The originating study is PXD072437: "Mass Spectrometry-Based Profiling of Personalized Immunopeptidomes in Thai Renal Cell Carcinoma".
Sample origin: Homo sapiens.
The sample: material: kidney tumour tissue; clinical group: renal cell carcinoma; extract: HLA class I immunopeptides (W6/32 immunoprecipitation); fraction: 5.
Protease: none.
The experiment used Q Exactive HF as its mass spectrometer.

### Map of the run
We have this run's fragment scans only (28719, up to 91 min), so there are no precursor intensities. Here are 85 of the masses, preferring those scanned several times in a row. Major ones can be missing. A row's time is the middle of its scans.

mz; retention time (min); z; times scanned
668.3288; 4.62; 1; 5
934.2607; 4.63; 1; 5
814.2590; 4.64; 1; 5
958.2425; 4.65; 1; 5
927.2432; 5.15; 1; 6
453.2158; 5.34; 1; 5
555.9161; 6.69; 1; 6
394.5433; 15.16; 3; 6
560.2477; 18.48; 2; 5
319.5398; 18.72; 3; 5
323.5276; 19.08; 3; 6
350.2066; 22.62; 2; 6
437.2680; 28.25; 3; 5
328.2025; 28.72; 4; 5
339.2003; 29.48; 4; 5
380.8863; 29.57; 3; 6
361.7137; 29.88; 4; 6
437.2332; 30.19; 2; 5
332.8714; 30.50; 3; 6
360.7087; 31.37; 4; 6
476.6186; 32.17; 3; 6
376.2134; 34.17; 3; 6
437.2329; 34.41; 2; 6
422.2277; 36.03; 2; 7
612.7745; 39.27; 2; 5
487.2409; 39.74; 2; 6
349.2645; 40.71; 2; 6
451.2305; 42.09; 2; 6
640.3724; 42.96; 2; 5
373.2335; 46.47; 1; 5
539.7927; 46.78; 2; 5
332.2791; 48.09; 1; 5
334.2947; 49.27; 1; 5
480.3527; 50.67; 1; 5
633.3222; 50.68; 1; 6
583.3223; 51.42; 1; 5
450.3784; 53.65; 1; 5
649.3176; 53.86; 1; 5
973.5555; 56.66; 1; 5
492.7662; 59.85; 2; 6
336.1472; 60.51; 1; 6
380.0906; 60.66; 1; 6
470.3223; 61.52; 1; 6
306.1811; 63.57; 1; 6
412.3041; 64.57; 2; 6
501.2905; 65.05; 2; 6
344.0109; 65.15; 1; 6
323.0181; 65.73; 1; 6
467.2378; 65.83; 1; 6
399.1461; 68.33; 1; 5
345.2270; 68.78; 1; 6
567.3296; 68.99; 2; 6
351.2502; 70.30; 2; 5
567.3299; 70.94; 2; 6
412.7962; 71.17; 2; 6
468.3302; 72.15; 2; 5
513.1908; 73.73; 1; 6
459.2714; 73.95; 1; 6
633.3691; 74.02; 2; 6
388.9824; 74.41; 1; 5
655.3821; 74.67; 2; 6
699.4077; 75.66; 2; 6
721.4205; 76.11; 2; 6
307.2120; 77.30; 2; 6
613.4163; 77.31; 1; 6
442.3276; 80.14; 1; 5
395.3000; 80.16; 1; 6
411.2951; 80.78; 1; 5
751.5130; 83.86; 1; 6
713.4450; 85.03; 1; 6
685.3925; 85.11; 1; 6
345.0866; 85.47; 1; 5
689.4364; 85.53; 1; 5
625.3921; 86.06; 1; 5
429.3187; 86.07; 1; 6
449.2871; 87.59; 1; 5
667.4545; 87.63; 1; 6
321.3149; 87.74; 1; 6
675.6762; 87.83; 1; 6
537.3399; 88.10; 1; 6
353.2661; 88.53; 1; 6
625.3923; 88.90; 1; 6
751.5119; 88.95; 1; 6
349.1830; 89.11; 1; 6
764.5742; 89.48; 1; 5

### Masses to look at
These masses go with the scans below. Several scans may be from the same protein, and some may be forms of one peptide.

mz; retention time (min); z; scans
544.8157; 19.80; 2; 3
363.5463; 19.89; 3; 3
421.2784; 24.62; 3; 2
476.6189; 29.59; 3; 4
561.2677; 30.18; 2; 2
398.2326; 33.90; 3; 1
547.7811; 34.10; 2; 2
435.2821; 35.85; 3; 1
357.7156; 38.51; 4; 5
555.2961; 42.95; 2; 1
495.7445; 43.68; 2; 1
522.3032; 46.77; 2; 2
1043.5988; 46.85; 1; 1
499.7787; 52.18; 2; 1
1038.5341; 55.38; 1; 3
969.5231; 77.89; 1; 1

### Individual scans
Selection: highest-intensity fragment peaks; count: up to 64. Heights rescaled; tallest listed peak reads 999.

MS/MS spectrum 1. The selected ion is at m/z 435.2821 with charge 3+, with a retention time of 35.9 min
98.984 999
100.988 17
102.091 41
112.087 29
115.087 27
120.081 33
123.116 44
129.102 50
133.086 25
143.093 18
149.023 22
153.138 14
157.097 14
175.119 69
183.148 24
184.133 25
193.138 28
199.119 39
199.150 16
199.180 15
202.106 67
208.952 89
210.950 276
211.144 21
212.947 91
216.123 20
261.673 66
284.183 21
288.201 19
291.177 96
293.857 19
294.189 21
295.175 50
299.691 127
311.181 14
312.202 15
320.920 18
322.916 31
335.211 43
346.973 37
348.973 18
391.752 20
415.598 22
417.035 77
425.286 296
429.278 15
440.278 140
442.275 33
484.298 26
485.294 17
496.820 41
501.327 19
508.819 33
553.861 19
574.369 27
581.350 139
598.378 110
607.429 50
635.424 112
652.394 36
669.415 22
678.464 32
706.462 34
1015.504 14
Interpretation: (ac)-RLLPLAPGRLR (confidence 99%)
From: N-acetylglucosamine-6-sulfatase (GNS, P15586)
Assigned peaks: y1 at 175.119, y2 at 288.201, y4 at 501.327, y5 at 598.378, y5++ at 299.691, y6 at 669.415, y6++ at 335.211, y7++ at 391.752, y8++ at 440.278, y8+++ at 293.857, y9++ at 496.820, b1 at 199.119, b2 at 312.202, b3 at 425.286, b4++ at 261.673, b5 at 635.424, b6 at 706.462, b9++ at 508.819, y4-NH3 at 484.298, y5-NH3 at 581.350, y5-NH3++ at 291.177, y6-NH3 at 652.394, b2-H2O at 294.189, b2-NH3 at 295.175, a5 at 607.429, a6 at 678.464, precursor-H2O+++ at 429.278, int(PGR) at 311.181, imm. R-NH3 at 112.087

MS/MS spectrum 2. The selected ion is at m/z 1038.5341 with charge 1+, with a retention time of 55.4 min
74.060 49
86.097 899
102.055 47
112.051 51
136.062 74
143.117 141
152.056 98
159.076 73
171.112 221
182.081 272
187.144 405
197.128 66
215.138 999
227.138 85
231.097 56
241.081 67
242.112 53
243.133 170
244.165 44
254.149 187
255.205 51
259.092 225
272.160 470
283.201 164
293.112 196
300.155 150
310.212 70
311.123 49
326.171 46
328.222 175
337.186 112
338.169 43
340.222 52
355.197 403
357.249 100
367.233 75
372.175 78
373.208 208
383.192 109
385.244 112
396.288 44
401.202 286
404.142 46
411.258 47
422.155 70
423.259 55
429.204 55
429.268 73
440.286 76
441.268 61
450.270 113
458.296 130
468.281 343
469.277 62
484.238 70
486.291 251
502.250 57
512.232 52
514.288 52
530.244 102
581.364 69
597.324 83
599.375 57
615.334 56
Interpretation: TLITGLEEY (confidence 99%)
From: Large proline-rich protein BAG6 (BAG6, P46379)
Assigned peaks: y1 at 182.081, y2 at 311.123, b2 at 215.138, b3 at 328.222, b4 at 429.268, b5 at 486.291, b6 at 599.375, y2-H2O at 293.112, y3-H2O at 422.155, b4-H2O at 411.258, b5-H2O at 468.281, b6-H2O at 581.364, a1 at 74.060, a2 at 187.144, a5 at 458.296, int(ITG-H2O) at 254.149, int(ITG) at 272.160, int(GLE) at 300.155, int(LEE) at 372.175, int(LITG) at 385.244, int(TGLE) at 401.202, imm. L/I at 86.097, imm. E at 102.055

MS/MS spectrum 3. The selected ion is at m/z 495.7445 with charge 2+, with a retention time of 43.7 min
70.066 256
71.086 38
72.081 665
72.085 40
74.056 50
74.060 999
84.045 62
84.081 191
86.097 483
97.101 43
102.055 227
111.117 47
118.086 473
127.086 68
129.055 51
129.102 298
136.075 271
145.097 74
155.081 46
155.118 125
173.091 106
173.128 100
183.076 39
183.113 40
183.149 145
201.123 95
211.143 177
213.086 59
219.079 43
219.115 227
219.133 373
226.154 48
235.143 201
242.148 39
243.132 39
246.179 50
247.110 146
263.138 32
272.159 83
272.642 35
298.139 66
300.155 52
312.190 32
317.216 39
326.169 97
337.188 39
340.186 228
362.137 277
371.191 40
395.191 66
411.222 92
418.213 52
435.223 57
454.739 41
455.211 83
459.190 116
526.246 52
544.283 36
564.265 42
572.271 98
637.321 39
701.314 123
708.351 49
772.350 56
Interpretation: M(ox)VDPLEATV (confidence 99%)
From: Adhesion G protein-coupled receptor F5 (ADGRF5, Q8IZF2)
Assigned peaks: y1 at 118.086, y2 at 219.133, b2 at 247.110, b3 at 362.137, b4 at 459.190, b5 at 572.271, b6 at 701.314, b7 at 772.350, y2-H2O at 201.123, y3-H2O at 272.159, b2-CH4SO at 183.113, b3-CH4SO at 298.139, b4-CH4SO at 395.191, b6-CH4SO at 637.321, b7-CH4SO at 708.351, a2 at 219.115, int(AT-CO) at 145.097, int(AT-H2O) at 155.081, int(AT) at 173.091, int(PL-CO) at 183.149, int(PL) at 211.143, int(DP) at 213.086, int(LE) at 243.132, int(DPL) at 326.169, int(PLE) at 340.186, int(PLEA) at 411.222, int(DPLE) at 455.211, imm. P at 70.066, imm. V at 72.081, imm. T at 74.060, imm. E-H2O at 84.045, imm. L/I at 86.097, imm. E at 102.055

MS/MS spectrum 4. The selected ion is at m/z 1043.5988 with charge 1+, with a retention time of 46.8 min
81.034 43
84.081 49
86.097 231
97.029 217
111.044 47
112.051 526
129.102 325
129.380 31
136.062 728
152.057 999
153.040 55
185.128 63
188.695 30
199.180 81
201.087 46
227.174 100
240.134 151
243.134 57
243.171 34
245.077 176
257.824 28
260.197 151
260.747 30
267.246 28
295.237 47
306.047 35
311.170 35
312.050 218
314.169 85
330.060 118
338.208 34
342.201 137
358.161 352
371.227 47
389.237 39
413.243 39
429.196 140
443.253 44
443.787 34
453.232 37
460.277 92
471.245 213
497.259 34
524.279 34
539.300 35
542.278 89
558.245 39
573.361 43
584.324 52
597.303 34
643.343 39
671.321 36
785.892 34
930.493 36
Interpretation: ILDELAEKL (confidence 99%)
From: Endophilin-A2 (SH3GL1, Q99961)
Assigned peaks: y2 at 260.197, y3 at 389.237, y4 at 460.277, y5 at 573.361, b2 at 227.174, b3 at 342.201, b4 at 471.245, b5 at 584.324, y3-H2O at 371.227, y4-NH3 at 443.253, b4-H2O at 453.232, a2 at 199.180, imm. K-NH3 at 84.081, imm. L/I at 86.097

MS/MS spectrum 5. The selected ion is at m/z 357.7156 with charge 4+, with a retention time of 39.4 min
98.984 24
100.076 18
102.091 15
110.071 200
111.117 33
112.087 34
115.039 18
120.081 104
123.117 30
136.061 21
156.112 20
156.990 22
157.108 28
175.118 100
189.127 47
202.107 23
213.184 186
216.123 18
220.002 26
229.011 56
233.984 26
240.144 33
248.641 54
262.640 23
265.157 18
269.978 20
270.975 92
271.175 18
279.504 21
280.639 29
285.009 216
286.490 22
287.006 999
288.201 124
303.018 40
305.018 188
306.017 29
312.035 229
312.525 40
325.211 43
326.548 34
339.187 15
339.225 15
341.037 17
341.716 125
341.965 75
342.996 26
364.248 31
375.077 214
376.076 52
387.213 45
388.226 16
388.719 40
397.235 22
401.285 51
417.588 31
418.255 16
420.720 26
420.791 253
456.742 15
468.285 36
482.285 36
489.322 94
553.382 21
Interpretation: RM(ox)FHIRAVILR (confidence 99%)
From: HLA class II histocompatibility antigen, DP alpha 1 chain (HLA-DPA1, P20036)
Assigned peaks: y1 at 175.118, y2 at 288.201, y3 at 401.285, y6++ at 364.248, y7++ at 420.791, y8++ at 489.322, y8+++ at 326.548, b6+++ at 286.490, y1-H2O at 157.108, y2-NH3 at 271.175, b2-CH4SO at 240.144, b3-CH4SO at 387.213, b6-NH3++ at 420.720, precursor-CH4SO++++ at 341.716, imm. H at 110.071, imm. R-NH3 at 112.087, imm. F at 120.081, precursor-CH4SO++++ isotope at 341.965

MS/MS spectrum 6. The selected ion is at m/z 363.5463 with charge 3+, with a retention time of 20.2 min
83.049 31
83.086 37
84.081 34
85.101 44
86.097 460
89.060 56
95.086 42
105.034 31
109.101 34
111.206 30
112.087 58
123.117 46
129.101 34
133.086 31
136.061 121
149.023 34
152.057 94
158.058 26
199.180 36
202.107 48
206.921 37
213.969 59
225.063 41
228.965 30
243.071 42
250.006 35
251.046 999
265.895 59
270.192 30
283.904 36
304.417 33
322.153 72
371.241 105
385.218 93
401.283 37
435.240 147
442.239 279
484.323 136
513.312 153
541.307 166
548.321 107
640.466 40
Interpretation: RIDGVLIRM(ox) (confidence 99%)
From: TIP41-like protein (TIPRL, O75663)
Assigned peaks: y2 at 322.153, y3 at 435.240, y4 at 548.321, b2 at 270.192, b3 at 385.218, b4 at 442.239, b5 at 541.307, y3-CH4SO at 371.241, y4-CH4SO at 484.323, a5 at 513.312, imm. L/I at 86.097, imm. R-NH3 at 112.087

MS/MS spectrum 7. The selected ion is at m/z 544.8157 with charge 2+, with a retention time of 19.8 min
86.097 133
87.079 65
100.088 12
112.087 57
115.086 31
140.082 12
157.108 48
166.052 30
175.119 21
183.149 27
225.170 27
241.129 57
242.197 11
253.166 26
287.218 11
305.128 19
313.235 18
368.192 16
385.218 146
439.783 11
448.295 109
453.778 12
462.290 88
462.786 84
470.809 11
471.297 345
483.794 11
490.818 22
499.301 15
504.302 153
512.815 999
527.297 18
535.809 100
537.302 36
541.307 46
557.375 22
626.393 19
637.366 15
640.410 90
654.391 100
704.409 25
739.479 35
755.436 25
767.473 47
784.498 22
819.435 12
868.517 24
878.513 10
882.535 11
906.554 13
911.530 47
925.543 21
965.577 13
Interpretation: RIDGVLIRM(ox) (confidence 99%)
From: TIP41-like protein (TIPRL, O75663)
Assigned peaks: y1 at 166.052, y6 at 704.409, y7 at 819.435, b3 at 385.218, b5 at 541.307, b6 at 654.391, b7 at 767.473, b8++ at 462.290, y2-NH3 at 305.128, y6-CH4SO at 640.410, y7-CH4SO at 755.436, y8-CH4SO at 868.517, b2-NH3 at 253.166, b3-NH3 at 368.192, b6-NH3 at 637.366, b8-NH3 at 906.554, b8-NH3++ at 453.778, a2 at 242.197, a6 at 626.393, a7 at 739.479, precursor-CH4SO++ at 512.815, precursor-H2O++ at 535.809, imm. L/I at 86.097, imm. R-NH3 at 112.087

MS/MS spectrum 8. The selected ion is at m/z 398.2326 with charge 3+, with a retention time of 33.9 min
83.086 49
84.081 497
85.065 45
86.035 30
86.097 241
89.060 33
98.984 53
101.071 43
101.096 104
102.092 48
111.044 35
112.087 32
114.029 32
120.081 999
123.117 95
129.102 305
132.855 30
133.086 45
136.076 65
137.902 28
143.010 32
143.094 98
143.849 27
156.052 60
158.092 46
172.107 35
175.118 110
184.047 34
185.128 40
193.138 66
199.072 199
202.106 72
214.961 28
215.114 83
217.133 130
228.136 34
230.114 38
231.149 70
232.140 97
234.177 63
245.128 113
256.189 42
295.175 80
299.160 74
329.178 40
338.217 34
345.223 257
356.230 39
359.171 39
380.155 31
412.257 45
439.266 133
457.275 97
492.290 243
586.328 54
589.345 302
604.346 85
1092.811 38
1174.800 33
Interpretation: KVQTFPFLGR (confidence 99%)
From: DNA polymerase delta catalytic subunit (POLD1, P28340)
Assigned peaks: y1 at 175.118, y2 at 232.140, y3 at 345.223, y4 at 492.290, y5 at 589.345, y5++ at 295.175, b3 at 356.230, b4 at 457.275, b5 at 604.346, y1-NH3 at 158.092, y2-NH3 at 215.114, b3-H2O at 338.217, b4-H2O at 439.266, b5-H2O at 586.328, int(FP-CO) at 217.133, int(QT) at 230.114, int(FP) at 245.128, int(VQT) at 329.178, imm. K-NH3 at 84.081, imm. L/I at 86.097, imm. Q at 101.071, imm. R-NH3 at 112.087, imm. F at 120.081

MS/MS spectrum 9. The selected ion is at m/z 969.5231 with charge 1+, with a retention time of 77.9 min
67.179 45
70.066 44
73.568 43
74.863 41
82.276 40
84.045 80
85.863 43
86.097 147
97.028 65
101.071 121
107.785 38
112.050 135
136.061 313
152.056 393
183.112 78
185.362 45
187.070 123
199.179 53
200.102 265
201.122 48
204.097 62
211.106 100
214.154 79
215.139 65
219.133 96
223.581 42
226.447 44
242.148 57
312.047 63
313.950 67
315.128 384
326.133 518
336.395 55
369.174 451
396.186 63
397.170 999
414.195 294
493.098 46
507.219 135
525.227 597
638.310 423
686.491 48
Interpretation: (pyro)-QVDAQLLTV (confidence 99%)
From: E3 ubiquitin-protein ligase BRE1B (RNF40, O75150)
Assigned peaks: y2 at 219.133, b2 at 211.106, b3 at 326.133, b4 at 397.170, b5 at 525.227, b6 at 638.310, y2-H2O at 201.122, b5-H2O at 507.219, a1 at 84.045, a2 at 183.112, a4 at 369.174, int(DA) at 187.070, int(AQ) at 200.102, int(QL-CO) at 214.154, int(LT) at 215.139, int(QL) at 242.148, int(DAQ) at 315.128, int(VDAQ) at 414.195, imm. L/I at 86.097, imm. Q at 101.071

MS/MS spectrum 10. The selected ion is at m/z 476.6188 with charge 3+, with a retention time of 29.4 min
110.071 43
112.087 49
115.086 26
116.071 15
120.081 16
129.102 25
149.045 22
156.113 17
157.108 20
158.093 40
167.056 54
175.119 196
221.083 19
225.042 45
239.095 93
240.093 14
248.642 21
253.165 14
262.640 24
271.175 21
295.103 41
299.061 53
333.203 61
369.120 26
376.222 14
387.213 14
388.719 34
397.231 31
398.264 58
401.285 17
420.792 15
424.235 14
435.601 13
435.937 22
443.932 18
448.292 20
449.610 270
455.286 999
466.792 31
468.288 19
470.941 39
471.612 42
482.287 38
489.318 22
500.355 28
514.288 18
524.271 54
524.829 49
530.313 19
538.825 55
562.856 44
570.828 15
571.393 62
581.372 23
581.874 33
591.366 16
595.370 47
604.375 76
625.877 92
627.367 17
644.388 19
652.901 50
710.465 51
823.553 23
Same neutral mass as scan 5, at another charge, but 10 min earlier. The peaks in common include scan 5's y1, y3, y7++ and y8++.
Interpretation: RM(ox)FHIRAVILR (confidence 99%)
From: HLA class II histocompatibility antigen, DP alpha 1 chain (HLA-DPA1, P20036)
Assigned peaks: y1 at 175.119, y3 at 401.285, y4 at 500.355, y5 at 571.393, y7++ at 420.792, y8++ at 489.318, y9++ at 562.856, b8++ at 514.288, b9++ at 570.828, b10++ at 627.367, y1-H2O at 157.108, y1-NH3 at 158.093, y2-NH3 at 271.175, y6-NH3 at 710.465, y7-NH3 at 823.553, b3-CH4SO at 387.213, b4-CH4SO at 524.271, precursor-CH4SO+++ at 455.286, precursor-NH3+++ at 470.941, imm. H at 110.071, imm. R-NH3 at 112.087, imm. F at 120.081

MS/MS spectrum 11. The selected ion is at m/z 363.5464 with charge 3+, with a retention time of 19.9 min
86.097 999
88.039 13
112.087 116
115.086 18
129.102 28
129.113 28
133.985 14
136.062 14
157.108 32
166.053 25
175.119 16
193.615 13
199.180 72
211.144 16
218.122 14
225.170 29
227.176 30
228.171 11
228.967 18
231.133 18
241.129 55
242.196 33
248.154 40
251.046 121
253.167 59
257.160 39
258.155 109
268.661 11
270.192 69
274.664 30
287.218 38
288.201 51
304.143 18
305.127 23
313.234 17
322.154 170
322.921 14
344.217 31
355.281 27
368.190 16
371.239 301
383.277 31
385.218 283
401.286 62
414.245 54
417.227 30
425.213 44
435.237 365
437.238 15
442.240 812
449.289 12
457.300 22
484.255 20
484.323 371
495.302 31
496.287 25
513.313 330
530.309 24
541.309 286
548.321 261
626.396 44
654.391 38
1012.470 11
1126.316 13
Same precursor as scan 6 and at about the same time. Shared peaks include that scan's b2, b3, b4, b5, y2, y3 and y4.
Interpretation: RIDGVLIRM(ox) (confidence 99%)
From: TIP41-like protein (TIPRL, O75663)
Assigned peaks: y1 at 166.053, y2 at 322.154, y3 at 435.237, y3++ at 218.122, y4 at 548.321, y4++ at 274.664, b2 at 270.192, b3 at 385.218, b4 at 442.240, b5 at 541.309, b6 at 654.391, y2-CH4SO at 258.155, y2-H2O at 304.143, y2-NH3 at 305.127, y3-CH4SO at 371.239, y3-H2O at 417.227, y4-CH4SO at 484.323, y4-H2O at 530.309, b2-NH3 at 253.167, b3-NH3 at 368.190, b4-NH3 at 425.213, a1 at 129.113, a2 at 242.196, a4 at 414.245, a5 at 513.313, a6 at 626.396, int(LI-CO) at 199.180, int(LI) at 227.176, int(LIR) at 383.277, imm. L/I at 86.097, imm. D at 88.039, imm. R-NH3 at 112.087

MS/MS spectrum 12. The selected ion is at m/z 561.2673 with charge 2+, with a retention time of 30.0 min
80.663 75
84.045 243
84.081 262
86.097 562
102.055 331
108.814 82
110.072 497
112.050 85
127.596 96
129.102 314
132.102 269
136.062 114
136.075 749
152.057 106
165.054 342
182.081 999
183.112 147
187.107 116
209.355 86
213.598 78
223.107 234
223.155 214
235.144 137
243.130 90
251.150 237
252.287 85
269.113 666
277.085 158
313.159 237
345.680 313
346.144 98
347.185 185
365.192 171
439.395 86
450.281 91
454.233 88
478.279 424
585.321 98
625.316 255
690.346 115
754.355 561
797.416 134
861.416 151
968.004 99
Interpretation: HINLM(ox)EVSY (confidence 99%)
From: Phosphatidylinositol 3,4,5-trisphosphate-dependent Rac exchanger 1 protein (PREX1, Q8TCU6)
Assigned peaks: y1 at 182.081, y2 at 269.113, b2 at 251.150, b3 at 365.192, b4 at 478.279, b5 at 625.316, b5++ at 313.159, b6 at 754.355, b3-H2O at 347.185, a2 at 223.155, a4 at 450.281, int(VS) at 187.107, int(M(ox)E) at 277.085, imm. E-H2O at 84.045, imm. L/I at 86.097, imm. E at 102.055, imm. H at 110.072, imm. Y at 136.075

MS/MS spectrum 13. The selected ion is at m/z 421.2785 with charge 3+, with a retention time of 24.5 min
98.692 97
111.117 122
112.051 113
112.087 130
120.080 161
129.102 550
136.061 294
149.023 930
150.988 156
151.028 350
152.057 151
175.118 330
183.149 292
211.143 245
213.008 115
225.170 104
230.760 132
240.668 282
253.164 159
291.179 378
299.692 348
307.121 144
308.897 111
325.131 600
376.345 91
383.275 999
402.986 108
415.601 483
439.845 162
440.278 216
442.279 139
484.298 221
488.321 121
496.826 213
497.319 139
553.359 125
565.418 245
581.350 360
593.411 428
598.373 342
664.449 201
Against scan 1, this peptide measures about 42.01 Da lighter. Shared peaks include scan 1's y1, y5, y5++ and y8++. Moved by the same mass, divided by the ion's charge: that scan's b3 to 383.275, b4++ to 240.668, b5 to 593.411, b6 to 664.449.
Interpretation: RLLPLAPGRLR (confidence 99%)
From: N-acetylglucosamine-6-sulfatase (GNS, P15586)
Assigned peaks: y1 at 175.118, y5 at 598.373, y5++ at 299.692, y8++ at 440.278, y10++ at 553.359, b3 at 383.275, b4++ at 240.668, b5 at 593.411, b6 at 664.449, y4-NH3 at 484.298, y5-NH3 at 581.350, y5-NH3++ at 291.179, b2-NH3 at 253.164, a5 at 565.418, precursor-NH3+++ at 415.601, int(LP-CO) at 183.149, int(LP) at 211.143, imm. R-NH3 at 112.087

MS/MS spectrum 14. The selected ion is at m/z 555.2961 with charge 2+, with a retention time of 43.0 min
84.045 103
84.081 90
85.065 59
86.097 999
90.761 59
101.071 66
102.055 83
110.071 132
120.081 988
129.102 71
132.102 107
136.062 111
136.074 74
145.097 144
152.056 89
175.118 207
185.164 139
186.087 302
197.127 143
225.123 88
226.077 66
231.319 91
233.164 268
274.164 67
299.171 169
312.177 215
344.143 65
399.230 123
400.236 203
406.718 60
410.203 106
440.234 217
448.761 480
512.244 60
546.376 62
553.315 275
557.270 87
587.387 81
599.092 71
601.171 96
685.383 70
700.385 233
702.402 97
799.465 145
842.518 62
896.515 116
Interpretation: (pyro)-QLGQFLQHR (confidence 99%)
From: AP-2 complex subunit alpha-1 (AP2A1, O95782) (or a close relative)
Assigned peaks: y1 at 175.118, y2 at 312.177, y3 at 440.234, y4 at 553.315, y5 at 700.385, b2 at 225.123, b4 at 410.203, b5 at 557.270, a1 at 84.045, a2 at 197.127, int(GQ) at 186.087, int(LGQ) at 299.171, imm. L/I at 86.097, imm. Q at 101.071, imm. H at 110.071, imm. F at 120.081

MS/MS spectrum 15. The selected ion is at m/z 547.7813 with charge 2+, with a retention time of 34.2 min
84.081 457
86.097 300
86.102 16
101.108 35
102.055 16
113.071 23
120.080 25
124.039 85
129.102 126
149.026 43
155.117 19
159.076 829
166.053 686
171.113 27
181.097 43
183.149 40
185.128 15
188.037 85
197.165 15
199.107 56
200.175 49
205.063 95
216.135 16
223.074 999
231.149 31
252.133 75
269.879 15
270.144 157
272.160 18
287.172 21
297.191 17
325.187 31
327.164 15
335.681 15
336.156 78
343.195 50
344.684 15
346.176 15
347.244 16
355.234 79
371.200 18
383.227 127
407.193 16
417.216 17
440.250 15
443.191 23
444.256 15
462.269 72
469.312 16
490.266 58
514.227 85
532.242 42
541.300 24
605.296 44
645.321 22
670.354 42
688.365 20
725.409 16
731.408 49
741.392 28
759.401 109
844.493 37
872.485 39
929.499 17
Interpretation: KVDFPTAIGM(ox) (confidence 99%)
From: Actin-like protein 6A (ACTL6A, O96019)
Assigned peaks: y1 at 166.053, y2 at 223.074, y3 at 336.156, y4 at 407.193, y6 at 605.296, b3 at 343.195, b4 at 490.266, b6 at 688.365, b6++ at 344.684, b7 at 759.401, b8 at 872.485, b9 at 929.499, y1-CH4SO at 102.055, y2-CH4SO at 159.076, y2-H2O at 205.063, y3-CH4SO at 272.160, y6-CH4SO at 541.300, b3-H2O at 325.187, b6-H2O at 670.354, b6-H2O++ at 335.681, b7-H2O at 741.392, b7-H2O++ at 371.200, a1 at 101.108, a2 at 200.175, a4 at 462.269, a7 at 731.408, a8 at 844.493, int(IG) at 171.113, int(PT-H2O) at 181.097, int(AI) at 185.128, int(PT) at 199.107, int(PTA-H2O) at 252.133, int(PTA) at 270.144, int(FPT) at 346.176, int(PTAI) at 383.227, int(PTAIG) at 440.250, imm. K-NH3 at 84.081, imm. L/I at 86.097, imm. F at 120.080

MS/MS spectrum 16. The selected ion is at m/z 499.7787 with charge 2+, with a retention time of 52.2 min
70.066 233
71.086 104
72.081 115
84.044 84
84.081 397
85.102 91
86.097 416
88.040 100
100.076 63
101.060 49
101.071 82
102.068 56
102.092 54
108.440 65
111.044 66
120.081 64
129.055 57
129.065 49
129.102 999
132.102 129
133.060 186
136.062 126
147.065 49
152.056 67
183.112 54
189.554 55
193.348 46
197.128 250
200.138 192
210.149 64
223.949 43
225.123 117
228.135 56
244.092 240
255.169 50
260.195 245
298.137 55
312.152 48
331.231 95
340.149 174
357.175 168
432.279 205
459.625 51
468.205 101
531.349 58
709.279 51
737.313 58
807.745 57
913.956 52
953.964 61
Interpretation: (pyro)-QLDQVTAKL (confidence 99%)
From: Early endosome antigen 1 (EEA1, Q15075)
Assigned peaks: y1 at 132.102, y2 at 260.195, y3 at 331.231, y4 at 432.279, y5 at 531.349, b2 at 225.123, b3 at 340.149, b4 at 468.205, a1 at 84.044, a2 at 197.128, a3 at 312.152, int(LDQ) at 357.175, imm. V at 72.081, imm. K-NH3 at 84.081, imm. L/I at 86.097, imm. D at 88.040, imm. Q at 101.071

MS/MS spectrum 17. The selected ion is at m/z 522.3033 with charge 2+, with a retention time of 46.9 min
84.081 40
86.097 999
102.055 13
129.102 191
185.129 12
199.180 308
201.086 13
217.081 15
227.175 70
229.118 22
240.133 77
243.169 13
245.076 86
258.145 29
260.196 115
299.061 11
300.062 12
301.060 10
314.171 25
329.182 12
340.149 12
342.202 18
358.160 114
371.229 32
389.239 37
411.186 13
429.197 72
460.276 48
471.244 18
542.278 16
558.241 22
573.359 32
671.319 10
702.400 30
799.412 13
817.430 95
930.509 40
The same neutral mass as scan 4, at another charge and at about the same time. The peaks in common include that scan's b2, b3, b4, y2, y3, y4 and y5.
Interpretation: ILDELAEKL (confidence 99%)
From: Endophilin-A2 (SH3GL1, Q99961)
Assigned peaks: y2 at 260.196, y3 at 389.239, y4 at 460.276, y5 at 573.359, y6 at 702.400, y7 at 817.430, y8 at 930.509, b2 at 227.175, b3 at 342.202, b4 at 471.244, y2-NH3 at 243.169, y3-H2O at 371.229, y7-H2O at 799.412, a2 at 199.180, int(LA) at 185.129, int(AE) at 201.086, int(DE-CO) at 217.081, int(LD) at 229.118, int(EK-H2O) at 240.133, int(DE) at 245.076, int(EK) at 258.145, int(ELA) at 314.171, int(AEK) at 329.182, int(LDE-H2O) at 340.149, int(LDE) at 358.160, int(DELA) at 429.197, imm. K-NH3 at 84.081, imm. L/I at 86.097, imm. E at 102.055

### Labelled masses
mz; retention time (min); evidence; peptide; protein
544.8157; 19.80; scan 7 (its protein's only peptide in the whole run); RIDGVLIRM(ox); TIPRL (rests on one peptide)
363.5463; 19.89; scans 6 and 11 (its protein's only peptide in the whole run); RIDGVLIRM(ox); TIPRL (rests on one peptide)
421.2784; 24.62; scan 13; RLLPLAPGRLR; GNS
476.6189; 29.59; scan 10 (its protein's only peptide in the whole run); RM(ox)FHIRAVILR; HLA-DPA1 (rests on one peptide)
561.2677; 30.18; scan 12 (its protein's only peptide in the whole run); HINLM(ox)EVSY; PREX1 (rests on one peptide)
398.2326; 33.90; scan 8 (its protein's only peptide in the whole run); KVQTFPFLGR; POLD1 (rests on one peptide)
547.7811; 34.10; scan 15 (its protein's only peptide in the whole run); KVDFPTAIGM(ox); ACTL6A (rests on one peptide)
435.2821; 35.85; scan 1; (ac)-RLLPLAPGRLR; GNS
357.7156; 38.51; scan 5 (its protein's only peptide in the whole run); RM(ox)FHIRAVILR; HLA-DPA1 (rests on one peptide)
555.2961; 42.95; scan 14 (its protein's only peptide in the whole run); (pyro)-QLGQFLQHR; AP2A1 (or a close relative) (rests on one peptide)
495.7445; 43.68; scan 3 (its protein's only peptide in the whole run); M(ox)VDPLEATV; ADGRF5 (rests on one peptide)
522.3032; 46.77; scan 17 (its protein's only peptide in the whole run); ILDELAEKL; SH3GL1 (rests on one peptide)
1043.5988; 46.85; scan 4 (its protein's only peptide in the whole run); ILDELAEKL; SH3GL1 (rests on one peptide)
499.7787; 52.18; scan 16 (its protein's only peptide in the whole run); (pyro)-QLDQVTAKL; EEA1 (rests on one peptide)
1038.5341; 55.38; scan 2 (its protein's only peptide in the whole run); TLITGLEEY; BAG6 (rests on one peptide)
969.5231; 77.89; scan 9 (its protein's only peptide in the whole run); (pyro)-QVDAQLLTV; RNF40 (rests on one peptide)